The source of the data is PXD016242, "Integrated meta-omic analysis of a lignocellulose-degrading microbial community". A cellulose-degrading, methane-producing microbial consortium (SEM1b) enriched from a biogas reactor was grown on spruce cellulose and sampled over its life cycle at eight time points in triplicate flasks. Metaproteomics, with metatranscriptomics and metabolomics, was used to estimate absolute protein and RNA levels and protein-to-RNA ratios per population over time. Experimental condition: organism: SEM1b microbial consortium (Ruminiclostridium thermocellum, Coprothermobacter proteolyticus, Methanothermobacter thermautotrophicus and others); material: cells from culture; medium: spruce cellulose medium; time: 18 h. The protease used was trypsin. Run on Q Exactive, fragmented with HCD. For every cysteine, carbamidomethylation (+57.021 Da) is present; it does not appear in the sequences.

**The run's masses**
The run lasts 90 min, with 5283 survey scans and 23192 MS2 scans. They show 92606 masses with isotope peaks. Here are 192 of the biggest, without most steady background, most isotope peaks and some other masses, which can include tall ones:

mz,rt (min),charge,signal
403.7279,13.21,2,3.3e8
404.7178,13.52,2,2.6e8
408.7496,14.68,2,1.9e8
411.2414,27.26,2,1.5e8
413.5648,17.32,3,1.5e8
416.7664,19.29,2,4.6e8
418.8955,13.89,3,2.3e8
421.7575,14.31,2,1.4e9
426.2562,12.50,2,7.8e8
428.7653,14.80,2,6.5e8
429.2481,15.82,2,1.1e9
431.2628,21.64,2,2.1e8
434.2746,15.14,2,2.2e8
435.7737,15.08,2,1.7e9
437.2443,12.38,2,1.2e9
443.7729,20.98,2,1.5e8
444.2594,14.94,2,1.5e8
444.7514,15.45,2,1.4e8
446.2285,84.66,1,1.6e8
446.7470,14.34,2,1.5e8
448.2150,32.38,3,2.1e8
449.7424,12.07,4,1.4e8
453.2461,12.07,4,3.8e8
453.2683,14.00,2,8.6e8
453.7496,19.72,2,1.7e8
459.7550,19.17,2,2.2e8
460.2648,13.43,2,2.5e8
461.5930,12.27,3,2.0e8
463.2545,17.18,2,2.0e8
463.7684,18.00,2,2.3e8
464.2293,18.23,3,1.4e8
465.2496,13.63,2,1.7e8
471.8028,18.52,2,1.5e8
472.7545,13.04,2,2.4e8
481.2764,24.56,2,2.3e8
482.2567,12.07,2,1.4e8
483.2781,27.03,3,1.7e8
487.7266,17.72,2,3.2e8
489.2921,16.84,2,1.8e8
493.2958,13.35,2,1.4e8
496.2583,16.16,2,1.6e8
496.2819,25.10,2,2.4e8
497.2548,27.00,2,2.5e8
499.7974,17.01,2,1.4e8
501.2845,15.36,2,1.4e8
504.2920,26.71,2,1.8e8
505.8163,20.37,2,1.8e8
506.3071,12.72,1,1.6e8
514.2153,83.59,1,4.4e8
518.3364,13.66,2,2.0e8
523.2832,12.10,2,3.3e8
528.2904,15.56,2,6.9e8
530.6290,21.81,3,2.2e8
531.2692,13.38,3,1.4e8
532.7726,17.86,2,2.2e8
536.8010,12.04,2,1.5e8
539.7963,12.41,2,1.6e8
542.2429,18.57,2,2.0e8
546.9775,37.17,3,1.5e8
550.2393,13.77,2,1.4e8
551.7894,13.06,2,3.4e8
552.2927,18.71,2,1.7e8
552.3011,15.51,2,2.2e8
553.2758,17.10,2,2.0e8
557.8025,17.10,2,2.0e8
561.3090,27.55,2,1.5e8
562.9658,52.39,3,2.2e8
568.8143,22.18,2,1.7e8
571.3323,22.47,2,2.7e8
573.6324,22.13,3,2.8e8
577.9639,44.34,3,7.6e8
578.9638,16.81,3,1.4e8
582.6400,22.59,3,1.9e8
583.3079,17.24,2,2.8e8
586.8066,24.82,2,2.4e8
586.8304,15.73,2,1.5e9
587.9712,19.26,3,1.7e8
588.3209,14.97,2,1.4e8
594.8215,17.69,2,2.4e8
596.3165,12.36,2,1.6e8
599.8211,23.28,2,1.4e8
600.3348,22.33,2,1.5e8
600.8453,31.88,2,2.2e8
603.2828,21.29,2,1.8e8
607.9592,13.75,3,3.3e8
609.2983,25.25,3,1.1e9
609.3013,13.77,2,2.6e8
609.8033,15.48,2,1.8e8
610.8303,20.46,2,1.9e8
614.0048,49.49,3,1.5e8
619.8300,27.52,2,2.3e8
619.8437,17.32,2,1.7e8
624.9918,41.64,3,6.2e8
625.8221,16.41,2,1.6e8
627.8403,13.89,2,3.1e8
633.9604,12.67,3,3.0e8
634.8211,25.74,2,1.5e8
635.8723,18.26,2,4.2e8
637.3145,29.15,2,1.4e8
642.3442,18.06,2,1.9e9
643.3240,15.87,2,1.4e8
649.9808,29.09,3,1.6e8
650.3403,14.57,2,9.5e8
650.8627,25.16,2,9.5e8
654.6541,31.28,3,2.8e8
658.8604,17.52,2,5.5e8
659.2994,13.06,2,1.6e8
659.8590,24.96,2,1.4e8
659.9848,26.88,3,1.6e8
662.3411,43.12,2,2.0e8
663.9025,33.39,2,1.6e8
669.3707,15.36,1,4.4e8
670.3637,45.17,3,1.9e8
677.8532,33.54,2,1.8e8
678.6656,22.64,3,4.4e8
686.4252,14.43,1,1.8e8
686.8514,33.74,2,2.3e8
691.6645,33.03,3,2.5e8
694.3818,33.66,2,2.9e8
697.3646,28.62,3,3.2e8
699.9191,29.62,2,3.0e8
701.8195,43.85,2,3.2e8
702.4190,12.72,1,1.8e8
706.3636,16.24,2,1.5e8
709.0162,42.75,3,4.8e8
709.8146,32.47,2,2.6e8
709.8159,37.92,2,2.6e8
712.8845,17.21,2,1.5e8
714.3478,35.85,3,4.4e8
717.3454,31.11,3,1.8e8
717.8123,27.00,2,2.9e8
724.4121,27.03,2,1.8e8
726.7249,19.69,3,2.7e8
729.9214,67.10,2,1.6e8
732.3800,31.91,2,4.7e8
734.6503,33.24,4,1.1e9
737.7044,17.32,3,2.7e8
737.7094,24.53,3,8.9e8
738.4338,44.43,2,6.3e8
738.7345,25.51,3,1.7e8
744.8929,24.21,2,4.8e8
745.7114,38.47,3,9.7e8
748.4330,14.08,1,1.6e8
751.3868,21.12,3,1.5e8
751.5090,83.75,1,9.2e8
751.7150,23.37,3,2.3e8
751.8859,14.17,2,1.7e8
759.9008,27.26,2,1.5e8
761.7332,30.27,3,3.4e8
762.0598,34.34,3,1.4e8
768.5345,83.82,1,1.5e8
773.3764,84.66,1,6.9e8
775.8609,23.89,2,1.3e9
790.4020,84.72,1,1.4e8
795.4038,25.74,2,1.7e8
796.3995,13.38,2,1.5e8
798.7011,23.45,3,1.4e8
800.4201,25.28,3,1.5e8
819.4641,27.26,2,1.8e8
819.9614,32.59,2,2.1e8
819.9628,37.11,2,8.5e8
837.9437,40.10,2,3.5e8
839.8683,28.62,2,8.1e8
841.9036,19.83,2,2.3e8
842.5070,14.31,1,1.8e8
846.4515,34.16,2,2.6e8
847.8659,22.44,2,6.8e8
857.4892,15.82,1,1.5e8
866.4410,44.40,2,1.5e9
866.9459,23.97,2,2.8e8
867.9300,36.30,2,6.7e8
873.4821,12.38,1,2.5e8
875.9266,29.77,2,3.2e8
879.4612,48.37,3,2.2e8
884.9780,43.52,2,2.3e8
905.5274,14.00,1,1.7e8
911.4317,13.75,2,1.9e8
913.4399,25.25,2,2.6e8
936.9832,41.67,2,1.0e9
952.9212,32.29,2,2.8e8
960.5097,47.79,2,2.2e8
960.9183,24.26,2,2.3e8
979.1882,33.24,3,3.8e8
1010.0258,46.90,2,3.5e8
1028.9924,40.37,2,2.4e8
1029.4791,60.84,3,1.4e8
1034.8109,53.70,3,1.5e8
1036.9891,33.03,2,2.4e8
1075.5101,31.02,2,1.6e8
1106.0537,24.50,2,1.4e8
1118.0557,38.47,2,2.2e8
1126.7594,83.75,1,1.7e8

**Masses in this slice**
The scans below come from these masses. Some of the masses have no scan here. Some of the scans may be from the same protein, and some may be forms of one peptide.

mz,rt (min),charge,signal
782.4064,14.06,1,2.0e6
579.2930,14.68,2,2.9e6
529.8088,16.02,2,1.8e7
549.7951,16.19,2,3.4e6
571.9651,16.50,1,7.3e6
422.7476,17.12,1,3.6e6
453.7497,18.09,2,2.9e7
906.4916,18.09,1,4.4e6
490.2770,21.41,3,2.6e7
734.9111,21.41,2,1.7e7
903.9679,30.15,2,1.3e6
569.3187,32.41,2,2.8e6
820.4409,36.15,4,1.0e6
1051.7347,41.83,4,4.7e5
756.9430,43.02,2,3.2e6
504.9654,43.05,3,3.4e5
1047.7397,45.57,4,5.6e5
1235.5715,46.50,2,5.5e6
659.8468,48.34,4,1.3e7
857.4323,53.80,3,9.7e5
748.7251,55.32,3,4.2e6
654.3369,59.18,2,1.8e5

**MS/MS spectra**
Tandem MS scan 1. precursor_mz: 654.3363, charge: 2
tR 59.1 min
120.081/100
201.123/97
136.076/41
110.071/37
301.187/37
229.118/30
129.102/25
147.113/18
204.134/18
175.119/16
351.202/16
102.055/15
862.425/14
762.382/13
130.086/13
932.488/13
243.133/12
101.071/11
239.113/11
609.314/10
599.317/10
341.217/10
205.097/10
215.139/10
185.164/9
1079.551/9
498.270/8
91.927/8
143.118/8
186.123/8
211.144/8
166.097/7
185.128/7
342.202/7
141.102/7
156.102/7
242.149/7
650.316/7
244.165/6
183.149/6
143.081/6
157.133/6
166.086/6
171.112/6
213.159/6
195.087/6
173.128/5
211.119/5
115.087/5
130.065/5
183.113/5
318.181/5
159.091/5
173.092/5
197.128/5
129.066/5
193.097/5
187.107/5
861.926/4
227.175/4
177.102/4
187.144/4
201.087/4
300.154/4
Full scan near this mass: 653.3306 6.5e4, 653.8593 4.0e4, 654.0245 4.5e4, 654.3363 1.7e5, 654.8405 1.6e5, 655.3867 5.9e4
Likeliest peptide: DIFGLYTFFGK, almost certain, 99%
Fragment ions: 120.081 immonium F, 129.102 y1-H2O, 130.086 y1-NH3, 136.076 immonium Y, 143.118 int(GL-CO), 147.113 y1, 171.112 int(GL), 177.102 int(FG-CO), 186.123 y2-H2O, 187.107 y2-NH3, 201.123 a2, 204.134 y2, 205.097 int(FG), 229.118 b2, 318.181 int(IFG), 351.202 y3, 498.270 y4, 599.317 y5, 762.382 y6, 932.488 y8, 1079.551 y9

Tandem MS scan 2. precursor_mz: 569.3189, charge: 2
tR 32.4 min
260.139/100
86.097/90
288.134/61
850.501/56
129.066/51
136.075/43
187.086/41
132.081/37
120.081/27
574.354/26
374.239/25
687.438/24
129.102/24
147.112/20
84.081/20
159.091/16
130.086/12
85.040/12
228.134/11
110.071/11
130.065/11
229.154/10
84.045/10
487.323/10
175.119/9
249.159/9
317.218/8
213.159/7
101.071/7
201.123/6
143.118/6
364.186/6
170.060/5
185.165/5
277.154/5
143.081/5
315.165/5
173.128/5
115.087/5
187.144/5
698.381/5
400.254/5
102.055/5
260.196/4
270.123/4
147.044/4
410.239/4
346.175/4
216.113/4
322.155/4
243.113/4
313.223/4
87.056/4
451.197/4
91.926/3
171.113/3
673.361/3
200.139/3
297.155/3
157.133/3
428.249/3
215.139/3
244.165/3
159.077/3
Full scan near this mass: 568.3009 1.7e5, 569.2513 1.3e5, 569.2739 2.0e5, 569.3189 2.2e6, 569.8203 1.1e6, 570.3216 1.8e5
Likeliest peptide: TWYLSIGGIK, almost certain, 99%
Fragment ions: 84.081 immonium K-NH3, 86.097 immonium L/I, 129.102 y1-H2O, 130.086 y1-NH3, 136.075 immonium Y, 143.118 int(IG-CO), 147.112 y1, 159.091 immonium W, 171.113 int(IG), 173.128 int(LS-CO), 201.123 int(LS), 228.134 int(IGG), 244.165 y5++, 249.159 int(YL-CO), 260.139 a2, 260.196 y2, 270.123 b2-H2O, 277.154 int(YL), 288.134 b2, 315.165 int(SIGG), 317.218 y3, 346.175 int(YLS-H2O), 364.186 int(YLS), 374.239 y4, 451.197 b3, 487.323 y5, 574.354 y6, 687.438 y7, 850.501 y8

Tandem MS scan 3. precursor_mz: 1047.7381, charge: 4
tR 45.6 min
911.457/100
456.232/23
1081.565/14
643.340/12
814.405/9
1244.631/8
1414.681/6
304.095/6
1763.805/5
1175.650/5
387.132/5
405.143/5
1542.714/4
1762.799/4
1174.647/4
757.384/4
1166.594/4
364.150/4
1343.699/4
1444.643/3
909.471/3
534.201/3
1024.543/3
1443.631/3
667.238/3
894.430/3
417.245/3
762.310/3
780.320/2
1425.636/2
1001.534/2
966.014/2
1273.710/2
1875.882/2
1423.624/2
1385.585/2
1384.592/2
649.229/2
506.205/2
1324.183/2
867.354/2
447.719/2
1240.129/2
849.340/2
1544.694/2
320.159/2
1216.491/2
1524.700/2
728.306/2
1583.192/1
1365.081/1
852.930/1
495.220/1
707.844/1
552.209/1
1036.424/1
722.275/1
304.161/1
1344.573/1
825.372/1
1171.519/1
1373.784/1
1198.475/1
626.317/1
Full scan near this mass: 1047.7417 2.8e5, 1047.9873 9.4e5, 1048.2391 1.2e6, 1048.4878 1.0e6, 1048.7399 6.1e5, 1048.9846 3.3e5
Likeliest peptide: N[Deamidated]GMTFDLSWYSVPKEEEDKEEETVVYGIPGNPELER, highly likely, 90%
Fragment ions: 304.095 b3, 304.161 y2, 320.159 int(VYG), 364.150 int(TFD), 387.132 b4-H2O, 405.143 b4, 417.245 y3, 447.719 y8-NH3++, 456.232 y8++, 495.220 int(PGNPE), 534.201 b5-H2O, 552.209 b5, 626.317 y5-NH3, 643.340 y5, 649.229 b6-H2O, 667.238 b6, 728.306 int(PKEEED), 757.384 y6, 762.310 b7-H2O, 780.320 b7, 814.405 y7, 849.340 b8-H2O, 867.354 b8, 894.430 y8-NH3, 911.457 y8, 1024.543 y9, 1081.565 y10, 1198.475 b10-H2O, 1216.491 b10, 1244.631 y11, 1343.699 y12, 1365.081 b23-NH3++, 1384.592 b12-H2O, 1385.585 b12-H2O isotope

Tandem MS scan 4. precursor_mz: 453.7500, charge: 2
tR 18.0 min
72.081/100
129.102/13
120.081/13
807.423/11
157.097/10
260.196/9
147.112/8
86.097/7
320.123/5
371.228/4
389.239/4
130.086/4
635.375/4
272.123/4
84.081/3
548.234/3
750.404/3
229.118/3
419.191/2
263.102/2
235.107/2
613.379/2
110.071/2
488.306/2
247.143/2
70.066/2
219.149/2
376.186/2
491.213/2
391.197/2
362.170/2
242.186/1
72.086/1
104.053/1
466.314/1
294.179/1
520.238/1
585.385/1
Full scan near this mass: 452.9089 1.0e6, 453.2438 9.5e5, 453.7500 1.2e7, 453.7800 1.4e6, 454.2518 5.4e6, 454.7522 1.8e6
Likeliest peptide: VGDFVELK, almost certain, 99%
Fragment ions: 72.081 immonium V, 84.081 immonium K-NH3, 86.097 immonium L/I, 120.081 immonium F, 129.102 a2, 130.086 y1-NH3, 147.112 y1, 157.097 b2, 219.149 int(FV-CO), 229.118 int(VE), 235.107 int(DF-CO), 242.186 y2-H2O, 247.143 int(FV), 260.196 y2, 263.102 int(DF), 272.123 b3, 320.123 int(GDF), 362.170 int(DFV), 371.228 y3-H2O, 376.186 int(FVE), 389.239 y3, 391.197 a4, 419.191 b4, 488.306 y4, 491.213 int(DFVE), 635.375 y5, 750.404 y6, 807.423 y7

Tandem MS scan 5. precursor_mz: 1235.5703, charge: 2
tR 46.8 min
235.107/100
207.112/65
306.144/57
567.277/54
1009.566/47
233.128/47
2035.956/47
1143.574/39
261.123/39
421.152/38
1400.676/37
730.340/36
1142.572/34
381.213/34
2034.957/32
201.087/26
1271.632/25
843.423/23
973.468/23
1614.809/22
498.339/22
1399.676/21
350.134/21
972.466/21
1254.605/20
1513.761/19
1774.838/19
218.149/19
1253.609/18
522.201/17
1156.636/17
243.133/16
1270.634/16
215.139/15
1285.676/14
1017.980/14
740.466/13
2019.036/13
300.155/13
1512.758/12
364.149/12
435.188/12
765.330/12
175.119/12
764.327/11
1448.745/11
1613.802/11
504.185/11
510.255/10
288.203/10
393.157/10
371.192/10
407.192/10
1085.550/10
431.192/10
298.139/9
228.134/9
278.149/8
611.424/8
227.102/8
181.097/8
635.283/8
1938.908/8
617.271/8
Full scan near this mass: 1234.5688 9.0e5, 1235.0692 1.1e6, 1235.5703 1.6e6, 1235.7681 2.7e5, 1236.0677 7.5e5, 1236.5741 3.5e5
Likeliest peptide: none found

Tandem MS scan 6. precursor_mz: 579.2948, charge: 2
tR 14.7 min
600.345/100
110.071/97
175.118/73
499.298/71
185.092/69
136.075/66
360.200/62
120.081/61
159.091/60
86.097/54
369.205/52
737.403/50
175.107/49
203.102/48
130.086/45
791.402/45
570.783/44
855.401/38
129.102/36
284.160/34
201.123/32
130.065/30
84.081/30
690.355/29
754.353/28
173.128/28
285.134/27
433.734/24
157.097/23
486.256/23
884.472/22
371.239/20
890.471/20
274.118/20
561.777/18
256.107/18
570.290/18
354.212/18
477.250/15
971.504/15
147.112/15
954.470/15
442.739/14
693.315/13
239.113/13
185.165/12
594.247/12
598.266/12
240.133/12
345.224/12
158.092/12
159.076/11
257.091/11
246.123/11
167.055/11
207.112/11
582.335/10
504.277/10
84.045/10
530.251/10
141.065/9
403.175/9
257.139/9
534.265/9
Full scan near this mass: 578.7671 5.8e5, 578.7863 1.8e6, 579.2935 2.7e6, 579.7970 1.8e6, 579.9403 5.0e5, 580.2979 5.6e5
Likeliest peptide: WSFHTGAPVR, almost certain, 99%
Fragment ions: 110.071 immonium H, 120.081 immonium F, 141.065 int(TG-H2O), 158.092 y1-NH3, 159.076 int(TG), 159.091 immonium W, 175.118 y1, 239.113 int(HT), 246.123 a2, 256.107 b2-H2O, 257.139 int(FH-CO), 274.118 b2, 285.134 int(FH), 354.212 y3-NH3, 360.200 y7-H2O++, 369.205 y7++, 371.239 y3, 403.175 b3-H2O, 433.734 y8-H2O++, 442.739 y8++, 477.250 y9-H2O++, 486.256 y9++, 499.298 y5, 570.290 p-H2O++, 570.783 p-NH3++, 582.335 y6-H2O, 600.345 y6, 737.403 y7, 884.472 y8, 954.470 y9-NH3, 971.504 y9

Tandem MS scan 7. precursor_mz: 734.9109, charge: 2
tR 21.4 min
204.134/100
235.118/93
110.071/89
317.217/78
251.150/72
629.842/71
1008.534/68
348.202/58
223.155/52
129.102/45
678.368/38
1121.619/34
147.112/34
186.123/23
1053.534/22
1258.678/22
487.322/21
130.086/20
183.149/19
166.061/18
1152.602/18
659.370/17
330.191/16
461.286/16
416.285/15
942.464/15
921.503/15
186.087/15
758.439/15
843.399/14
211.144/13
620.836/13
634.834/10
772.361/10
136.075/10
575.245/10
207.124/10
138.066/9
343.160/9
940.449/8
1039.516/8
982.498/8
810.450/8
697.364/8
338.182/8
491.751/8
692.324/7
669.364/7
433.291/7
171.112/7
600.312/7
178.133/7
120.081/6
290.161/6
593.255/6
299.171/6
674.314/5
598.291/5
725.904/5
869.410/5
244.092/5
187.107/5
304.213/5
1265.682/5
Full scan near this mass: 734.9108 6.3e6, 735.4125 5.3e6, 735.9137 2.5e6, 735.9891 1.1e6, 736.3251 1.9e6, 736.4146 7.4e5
Likeliest peptide: IPHLSYVGDAVLGK, almost certain, 99%
Fragment ions: 110.071 immonium H, 129.102 y1-H2O, 130.086 y1-NH3, 136.075 immonium Y, 147.112 y1, 171.112 int(AV), 183.149 a2, 186.123 y2-H2O, 187.107 y2-NH3, 204.134 y2, 207.124 int(PH-CO), 211.144 b2, 223.155 int(HL-CO), 235.118 int(PH), 244.092 int(GDA), 251.150 int(HL), 317.217 y3, 330.191 y7++, 338.182 int(HLS), 343.160 int(VGDA), 348.202 b3, 416.285 y4, 433.291 a4, 461.286 b4, 487.322 y5, 491.751 b9++, 620.836 y12-H2O++, 629.842 y12++, 659.370 y7, 669.364 y13-H2O++, 678.368 y13++, 697.364 int(PHLSYV), 725.904 p-H2O++, 758.439 y8, 810.450 b7, 921.503 y9, 982.498 b9, 1008.534 y10, 1053.534 b10, 1121.619 y11, 1152.602 b11, 1258.678 y12, 1265.682 b12

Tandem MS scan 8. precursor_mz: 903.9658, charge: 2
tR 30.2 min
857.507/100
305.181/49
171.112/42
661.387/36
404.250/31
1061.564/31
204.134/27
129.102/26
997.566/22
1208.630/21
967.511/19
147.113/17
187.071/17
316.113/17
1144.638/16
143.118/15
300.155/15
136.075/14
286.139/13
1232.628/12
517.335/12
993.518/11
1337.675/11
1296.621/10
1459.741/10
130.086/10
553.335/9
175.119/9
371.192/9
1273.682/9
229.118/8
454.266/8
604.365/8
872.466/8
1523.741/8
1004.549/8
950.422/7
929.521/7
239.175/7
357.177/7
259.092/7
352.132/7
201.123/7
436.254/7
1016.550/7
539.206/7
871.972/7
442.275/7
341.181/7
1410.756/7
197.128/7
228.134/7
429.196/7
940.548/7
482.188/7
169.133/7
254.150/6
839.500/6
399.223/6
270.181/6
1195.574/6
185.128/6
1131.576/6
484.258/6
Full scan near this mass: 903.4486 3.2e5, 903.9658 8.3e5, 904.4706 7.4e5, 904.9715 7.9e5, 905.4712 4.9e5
Likeliest peptide: VALGEEFGM[Oxidation]PVGSIVTGK, almost certain, 99%
Fragment ions: 129.102 y1-H2O, 130.086 y1-NH3, 143.118 a2, 147.113 y1, 169.133 int(PV-CO), 171.112 b2, 185.128 int(AL), 187.071 int(GE), 197.128 int(PV), 201.123 int(SI), 204.134 y2, 254.150 int(PVG), 259.092 int(EE), 300.155 int(LGE), 305.181 y3, 316.113 int(GEE), 341.181 int(PVGS), 352.132 int(FGM[Oxidation]), 371.192 int(ALGE), 404.250 y4, 429.196 int(LGEE), 454.266 int(PVGSI), 517.335 y5, 553.335 int(PVGSIV), 604.365 y6, 661.387 y7, 839.500 y9-H2O, 857.507 y9, 871.972 p-CH4SO++, 872.466 p-CH4SO++ isotope, 940.548 y10-CH4SO, 950.422 b9, 997.566 y11-CH4SO, 1004.549 y10, 1061.564 y11, 1144.638 y12-CH4SO, 1208.630 y12, 1273.682 y13-CH4SO, 1337.675 y13, 1459.741 y15-CH4SO, 1523.741 y15
Likely also present: IGVELTDSPYVVVNM[Oxidation]R/2 at m/z 904.47, with 175.119 y1, 270.181 b3, 399.223 b4, 993.518 y8, 1195.574 y10, 1296.621 y11

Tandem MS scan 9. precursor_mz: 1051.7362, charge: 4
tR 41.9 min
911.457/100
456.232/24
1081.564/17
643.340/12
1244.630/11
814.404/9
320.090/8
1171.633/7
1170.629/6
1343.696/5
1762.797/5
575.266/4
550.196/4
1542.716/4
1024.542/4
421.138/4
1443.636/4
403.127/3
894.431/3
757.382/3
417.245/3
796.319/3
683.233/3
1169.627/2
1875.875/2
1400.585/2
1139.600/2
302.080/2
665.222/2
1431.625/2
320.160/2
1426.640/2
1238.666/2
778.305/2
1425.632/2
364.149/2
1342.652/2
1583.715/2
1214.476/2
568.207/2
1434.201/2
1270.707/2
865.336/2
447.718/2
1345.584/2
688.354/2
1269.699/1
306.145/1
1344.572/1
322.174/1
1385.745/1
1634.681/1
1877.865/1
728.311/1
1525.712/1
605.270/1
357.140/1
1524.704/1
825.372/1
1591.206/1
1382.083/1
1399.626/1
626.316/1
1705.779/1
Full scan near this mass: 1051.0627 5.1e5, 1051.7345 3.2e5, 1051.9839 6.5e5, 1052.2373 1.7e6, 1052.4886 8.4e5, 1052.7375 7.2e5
Against scan 3, the neutral mass is about 15.99 Da heavier. The peaks in common include that scan's y6, y7, y8, y8++, y9, y10, y11 and y12. Shifted by that mass: scan 3's b3 to 320.090, b4 to 421.138, b5 to 568.207, b6 to 683.233, b7 to 796.319.
Likeliest peptide: N[Deamidated]GM[Oxidation]TFDLSWYSVPKEEEDKEEETVVYGIPGNPELER, highly likely, 90%
Fragment ions: 302.080 b3-H2O, 320.090 b3, 320.160 int(VYG), 322.174 y5++, 357.140 b4-CH4SO, 364.149 int(TFD), 403.127 b4-H2O, 417.245 y3, 421.138 b4, 447.718 y8-NH3++, 456.232 y8++, 550.196 b5-H2O, 568.207 b5, 626.316 y5-NH3, 643.340 y5, 665.222 b6-H2O, 683.233 b6, 728.311 int(PKEEED), 757.382 y6, 778.305 b7-H2O, 796.319 b7, 814.404 y7, 865.336 b8-H2O, 894.431 y8-NH3, 911.457 y8, 1024.542 y9, 1081.564 y10, 1214.476 b10-H2O, 1244.630 y11, 1343.696 y12, 1400.585 b12-H2O, 1434.201 y25-H2O++

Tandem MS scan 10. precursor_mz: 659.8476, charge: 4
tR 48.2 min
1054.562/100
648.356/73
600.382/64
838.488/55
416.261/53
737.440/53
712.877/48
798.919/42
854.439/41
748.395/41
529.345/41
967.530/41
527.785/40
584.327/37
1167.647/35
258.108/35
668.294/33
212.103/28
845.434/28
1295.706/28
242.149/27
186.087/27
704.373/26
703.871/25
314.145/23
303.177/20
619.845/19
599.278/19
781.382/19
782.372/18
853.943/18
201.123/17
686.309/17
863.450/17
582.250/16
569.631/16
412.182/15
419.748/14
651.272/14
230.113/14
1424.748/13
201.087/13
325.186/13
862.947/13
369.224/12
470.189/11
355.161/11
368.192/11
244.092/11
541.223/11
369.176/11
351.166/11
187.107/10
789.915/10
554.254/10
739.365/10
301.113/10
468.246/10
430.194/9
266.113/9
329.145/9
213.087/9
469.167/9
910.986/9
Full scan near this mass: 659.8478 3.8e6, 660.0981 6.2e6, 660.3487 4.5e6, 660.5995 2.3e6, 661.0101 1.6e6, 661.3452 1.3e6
Likeliest peptide: NAQDGISLIQTAEGALSETHAILQR, more likely than not, 75% / other, less likely, 25%
Fragment ions: 186.087 b2, 201.087 int(AE), 201.123 int(IS), 212.103 int(QT-H2O), 230.113 int(QT), 242.149 int(IQ), 244.092 int(QD), 258.108 int(AEG), 301.113 int(QDG), 303.177 y2, 314.145 b3, 329.145 int(AEGA), 369.224 y6++, 416.261 y3, 419.748 y7++, 430.194 int(QTAE), 469.167 b5-NH3, 527.785 y9++, 529.345 y4, 582.250 b6-NH3, 584.327 y10++, 599.278 b6, 600.382 y5, 619.845 y11++, 648.356 y12++, 668.294 b7-H2O, 686.309 b7, 703.871 y13-H2O++, 704.373 y13-H2O++ isotope, 712.877 y13++, 737.440 y6, 748.395 y14++, 781.382 b8-H2O, 782.372 b8-NH3, 789.915 y15-H2O++, 798.919 y15++, 838.488 y7, 853.943 y16-H2O++, 854.439 y16-NH3++, 862.947 y16++, 863.450 y16++ isotope, 967.530 y8, 1054.562 y9, 1167.647 y10, 1295.706 y12, 1424.748 y13

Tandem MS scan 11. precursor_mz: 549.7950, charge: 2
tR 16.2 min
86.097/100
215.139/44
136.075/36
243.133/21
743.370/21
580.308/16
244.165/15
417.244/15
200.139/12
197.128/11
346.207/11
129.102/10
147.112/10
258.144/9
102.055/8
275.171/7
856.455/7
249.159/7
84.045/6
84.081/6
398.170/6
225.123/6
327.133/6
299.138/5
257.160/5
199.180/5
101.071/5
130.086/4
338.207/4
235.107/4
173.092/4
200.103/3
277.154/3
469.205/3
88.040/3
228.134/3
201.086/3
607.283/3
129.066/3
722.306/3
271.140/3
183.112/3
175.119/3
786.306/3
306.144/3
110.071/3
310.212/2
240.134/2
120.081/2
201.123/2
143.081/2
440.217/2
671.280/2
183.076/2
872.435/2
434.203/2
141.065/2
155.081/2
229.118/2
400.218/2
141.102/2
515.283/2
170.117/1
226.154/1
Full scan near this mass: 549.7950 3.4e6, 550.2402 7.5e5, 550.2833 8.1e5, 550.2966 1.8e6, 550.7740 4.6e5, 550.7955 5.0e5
Likeliest peptide: ELIYYAAQK, almost certain, 99%
Fragment ions: 84.045 immonium E-H2O, 84.081 immonium K-NH3, 86.097 immonium L/I, 101.071 immonium Q, 102.055 a1, 129.102 y1-H2O, 130.086 y1-NH3, 136.075 immonium Y, 143.081 int(AA), 147.112 y1, 200.103 int(AQ), 215.139 a2, 225.123 b2-H2O, 235.107 int(YA), 243.133 b2, 249.159 int(IY-CO), 257.160 y2-H2O, 258.144 y2-NH3, 271.140 int(AAQ), 275.171 y2, 277.154 int(IY), 299.138 int(YY-CO), 306.144 int(YAA), 327.133 int(YY), 338.207 b3-H2O, 346.207 y3, 398.170 int(YYA), 400.218 y4-NH3, 417.244 y4, 434.203 int(YAAQ), 440.217 int(IYY), 469.205 int(YYAA), 580.308 y5, 743.370 y6, 856.455 y7

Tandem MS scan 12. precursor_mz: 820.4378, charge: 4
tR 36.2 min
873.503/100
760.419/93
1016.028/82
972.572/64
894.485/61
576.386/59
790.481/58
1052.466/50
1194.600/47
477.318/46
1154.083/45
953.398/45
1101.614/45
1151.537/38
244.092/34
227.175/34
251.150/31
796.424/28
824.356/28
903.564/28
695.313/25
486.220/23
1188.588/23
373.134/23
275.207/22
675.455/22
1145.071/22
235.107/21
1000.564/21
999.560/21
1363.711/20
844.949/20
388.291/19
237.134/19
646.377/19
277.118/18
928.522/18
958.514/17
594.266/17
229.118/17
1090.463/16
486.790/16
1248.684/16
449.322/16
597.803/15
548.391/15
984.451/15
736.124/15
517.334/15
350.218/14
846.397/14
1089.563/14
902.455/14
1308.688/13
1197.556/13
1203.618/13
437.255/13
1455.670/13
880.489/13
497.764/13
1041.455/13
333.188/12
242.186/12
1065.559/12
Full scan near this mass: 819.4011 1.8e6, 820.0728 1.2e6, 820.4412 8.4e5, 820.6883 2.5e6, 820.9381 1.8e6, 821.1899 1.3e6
Likeliest peptide: LLIHVVDISGSEGRDPVQDFEVINEELKK, almost certain, 99%
Fragment ions: 227.175 b2, 229.118 int(DI), 237.134 int(HV), 242.186 int(LK), 244.092 int(QD), 251.150 int(IH), 275.207 y2, 277.118 int(FE), 350.218 int(IHV), 373.134 int(NEE), 388.291 y3, 437.255 y7++, 449.322 a4, 477.318 b4, 486.220 int(INEE), 486.790 y8++, 517.334 y4, 548.391 a5, 576.386 b5, 646.377 y5, 675.455 b6, 760.419 y6, 790.481 b7, 796.424 b15++, 844.949 b16++, 873.503 y7, 894.485 b17++, 903.564 b8, 958.514 b18++, 972.572 y8, 1016.028 b19++, 1089.563 b20++, 1101.614 y9, 1145.071 y20++, 1154.083 b21++, 1188.588 y21++, 1203.618 b22++, 1248.684 y10, 1363.711 y11

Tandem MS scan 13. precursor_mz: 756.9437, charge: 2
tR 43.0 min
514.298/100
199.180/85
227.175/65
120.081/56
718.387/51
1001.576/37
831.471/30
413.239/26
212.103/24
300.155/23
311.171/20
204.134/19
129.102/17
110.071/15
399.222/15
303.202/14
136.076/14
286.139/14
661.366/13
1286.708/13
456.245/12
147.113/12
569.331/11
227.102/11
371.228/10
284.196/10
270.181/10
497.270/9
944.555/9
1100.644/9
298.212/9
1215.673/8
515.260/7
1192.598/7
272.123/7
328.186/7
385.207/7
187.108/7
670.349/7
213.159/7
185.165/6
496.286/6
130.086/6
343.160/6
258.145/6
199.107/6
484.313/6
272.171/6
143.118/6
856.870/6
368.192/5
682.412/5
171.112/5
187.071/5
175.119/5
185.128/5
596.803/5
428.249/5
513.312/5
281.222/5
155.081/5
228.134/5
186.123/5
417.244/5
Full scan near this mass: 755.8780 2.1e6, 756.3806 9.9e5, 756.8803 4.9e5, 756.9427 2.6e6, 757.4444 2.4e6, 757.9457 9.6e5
Likeliest peptide: LLADVGLIGFPNVGK, almost certain, 99%
Fragment ions: 120.081 immonium F, 129.102 y1-H2O, 130.086 y1-NH3, 143.118 int(GL-CO), 147.113 y1, 171.112 int(GL), 185.128 int(LA), 186.123 y2-H2O, 187.071 int(AD), 187.108 y2-NH3, 199.180 a2, 204.134 y2, 212.103 int(PN), 227.175 b2, 270.181 int(VGL), 272.123 int(DVG), 284.196 int(GLI), 286.139 int(ADV), 298.212 b3, 300.155 int(LAD), 303.202 y3, 311.171 int(PNV), 343.160 int(ADVG), 368.192 int(PNVG), 385.207 int(DVGL), 399.222 int(LADV), 413.239 b4, 417.244 y4, 497.270 y5-NH3, 514.298 y5, 569.331 b6, 661.366 y6, 682.412 b7, 718.387 y7, 831.471 y8, 944.555 y9, 1001.576 y10, 1100.644 y11, 1215.673 y12, 1286.708 y13

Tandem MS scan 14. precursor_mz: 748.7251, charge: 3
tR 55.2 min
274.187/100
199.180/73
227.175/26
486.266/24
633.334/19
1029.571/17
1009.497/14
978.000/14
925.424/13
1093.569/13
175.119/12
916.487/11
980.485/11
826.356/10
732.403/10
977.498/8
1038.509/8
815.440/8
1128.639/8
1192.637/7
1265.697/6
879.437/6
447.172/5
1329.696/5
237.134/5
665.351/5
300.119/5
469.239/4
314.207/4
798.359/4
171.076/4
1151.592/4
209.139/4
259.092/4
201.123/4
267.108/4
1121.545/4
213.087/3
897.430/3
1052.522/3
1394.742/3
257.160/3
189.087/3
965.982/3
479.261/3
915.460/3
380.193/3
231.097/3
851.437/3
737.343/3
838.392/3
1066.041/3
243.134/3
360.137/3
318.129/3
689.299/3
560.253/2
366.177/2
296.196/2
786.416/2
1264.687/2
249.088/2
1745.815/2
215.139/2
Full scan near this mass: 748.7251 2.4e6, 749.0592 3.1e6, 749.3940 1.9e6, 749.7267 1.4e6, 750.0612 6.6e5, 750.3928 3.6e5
Likeliest peptide: unidentified

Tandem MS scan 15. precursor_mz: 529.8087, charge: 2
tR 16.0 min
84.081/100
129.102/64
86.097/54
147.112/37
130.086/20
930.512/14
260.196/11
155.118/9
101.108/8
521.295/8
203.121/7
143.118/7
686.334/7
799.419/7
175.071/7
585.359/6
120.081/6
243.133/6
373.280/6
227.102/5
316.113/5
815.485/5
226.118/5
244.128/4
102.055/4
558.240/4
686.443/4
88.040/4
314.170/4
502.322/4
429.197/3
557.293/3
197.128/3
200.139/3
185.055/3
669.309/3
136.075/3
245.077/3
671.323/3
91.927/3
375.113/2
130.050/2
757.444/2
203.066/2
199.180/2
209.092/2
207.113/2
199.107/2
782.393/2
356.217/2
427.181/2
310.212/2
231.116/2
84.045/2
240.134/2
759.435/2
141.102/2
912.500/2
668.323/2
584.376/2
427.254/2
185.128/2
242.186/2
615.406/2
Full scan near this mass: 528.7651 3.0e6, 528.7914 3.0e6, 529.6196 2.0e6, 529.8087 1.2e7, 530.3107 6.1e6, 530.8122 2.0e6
Likeliest peptide: KEEGLELLK, almost certain, 99%
Fragment ions: 84.045 immonium E-H2O, 84.081 immonium K-NH3, 86.097 immonium L/I, 101.108 a1, 102.055 immonium E, 129.102 y1-H2O, 130.086 y1-NH3, 147.112 y1, 240.134 b2-H2O, 242.186 y2-H2O, 260.196 y2, 316.113 int(EEG), 356.217 int(LEL), 373.280 y3, 427.181 b4-NH3, 429.197 int(EEGL), 502.322 y4, 521.295 p-NH3++, 557.293 b5, 615.406 y5, 668.323 b6-H2O, 669.309 b6-NH3, 686.334 b6, 782.393 b7-NH3, 799.419 b7, 912.500 b8, 930.512 y8

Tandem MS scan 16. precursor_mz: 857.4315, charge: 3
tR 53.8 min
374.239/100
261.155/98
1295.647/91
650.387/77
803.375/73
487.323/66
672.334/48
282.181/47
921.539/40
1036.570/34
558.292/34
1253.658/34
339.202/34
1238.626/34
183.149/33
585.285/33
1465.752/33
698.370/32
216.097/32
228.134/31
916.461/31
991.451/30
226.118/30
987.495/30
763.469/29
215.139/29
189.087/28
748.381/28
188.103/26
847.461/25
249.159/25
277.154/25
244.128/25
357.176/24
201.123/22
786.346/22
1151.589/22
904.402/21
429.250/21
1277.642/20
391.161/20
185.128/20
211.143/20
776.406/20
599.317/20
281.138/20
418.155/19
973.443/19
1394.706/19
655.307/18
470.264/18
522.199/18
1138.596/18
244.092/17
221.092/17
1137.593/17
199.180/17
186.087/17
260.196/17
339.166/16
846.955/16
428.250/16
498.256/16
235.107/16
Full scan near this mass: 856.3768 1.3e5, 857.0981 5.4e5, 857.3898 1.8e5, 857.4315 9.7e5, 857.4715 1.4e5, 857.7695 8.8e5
Likeliest peptide: STPALFENMIAVGSDDGTLYILNK as its M+1 isotope, more likely than not, 65% / STPAIFENMIAVGSN[Deamidated]DGTLYILNK as its M+1 isotope, less likely, 25%
Fragment ions under the best match: 185.128 int(AL), 189.087 b2, 215.139 int(TL), 216.097 int(EN-CO), 228.134 int(LN), 244.092 int(EN), 244.128 y2-NH3, 249.159 int(LY-CO), 261.155 y2, 277.154 int(LY), 282.181 int(PAL), 339.166 b4-H2O, 357.176 b4, 374.239 y3, 391.161 int(FEN), 429.250 int(PALF), 470.264 b5, 487.323 y4, 522.199 int(FENM), 558.292 int(PALFE), 599.317 b6-H2O, 650.387 y5, 672.334 int(PALFEN), 763.469 y6, 921.539 y8, 973.443 b9-H2O, 991.451 b9, 1036.570 y9, 1151.589 y10, 1238.626 y11, 1277.642 y12-H2O, 1295.647 y12, 1394.706 y13, 1465.752 y14

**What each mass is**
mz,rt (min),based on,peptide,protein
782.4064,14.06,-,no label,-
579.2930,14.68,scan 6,WSFHTGAPVR,Serine/threonine protein kinase (A0A842YM29)
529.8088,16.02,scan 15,KEEGLELLK,aroF
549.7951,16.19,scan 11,ELIYYAAQK,obg
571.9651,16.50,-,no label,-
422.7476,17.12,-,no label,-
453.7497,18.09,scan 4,VGDFVELK,glmU
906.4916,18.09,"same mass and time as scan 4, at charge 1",VGDFVELK,glmU
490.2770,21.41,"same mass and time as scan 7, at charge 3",IPHLSYVGDAVLGK,glmU
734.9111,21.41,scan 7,IPHLSYVGDAVLGK,glmU
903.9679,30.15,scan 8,VALGEEFGM[Oxidation]PVGSIVTGK,Hydrogenase (B5Y704)
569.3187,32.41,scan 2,TWYLSIGGIK,Serine/threonine protein kinase (A0A842YM29)
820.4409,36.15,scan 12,LLIHVVDISGSEGRDPVQDFEVINEELKK,obg
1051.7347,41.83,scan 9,N[Deamidated]GM[Oxidation]TFDLSWYSVPKEEEDKEEETVVYGIPGNPELER,DUF1911 domain-containing protein (A3DJC5)
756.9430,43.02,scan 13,LLADVGLIGFPNVGK,obg
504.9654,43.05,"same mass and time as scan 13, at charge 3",LLADVGLIGFPNVGK,obg
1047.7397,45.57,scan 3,N[Deamidated]GMTFDLSWYSVPKEEEDKEEETVVYGIPGNPELER,DUF1911 domain-containing protein (A3DJC5)
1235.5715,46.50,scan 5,no label,-
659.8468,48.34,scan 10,NAQDGISLIQTAEGALSETHAILQR (uncertain),-
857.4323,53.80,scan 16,STPALFENMIAVGSDDGTLYILNK as its M+1 isotope (uncertain),-
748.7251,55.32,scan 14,no label,-
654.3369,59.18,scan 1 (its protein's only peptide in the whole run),DIFGLYTFFGK,Mutator family transposase (L7VP39) (rests on one peptide)

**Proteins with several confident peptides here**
- Scans 2 and 6: 2 peptides of Serine/threonine protein kinase (DNK57_03825, A0A842YM29, Methanothermobacter thermautotrophicus). These scans cover residues 52-61 and 294-303 of its 407 residues.
- Scans 4 and 7: 2 peptides of Bifunctional protein GlmU (glmU, F4LS39, Tepidanaerobacter acetatoxydans). These scans cover residues 343-350 and 360-373 of its 465 residues.
- Scans 11, 12 and 13: 3 peptides of GTPase Obg (obg, A3DBS5, Acetivibrio thermocellus). These scans cover residues 157-171, 239-267 and 320-328 of its 424 residues.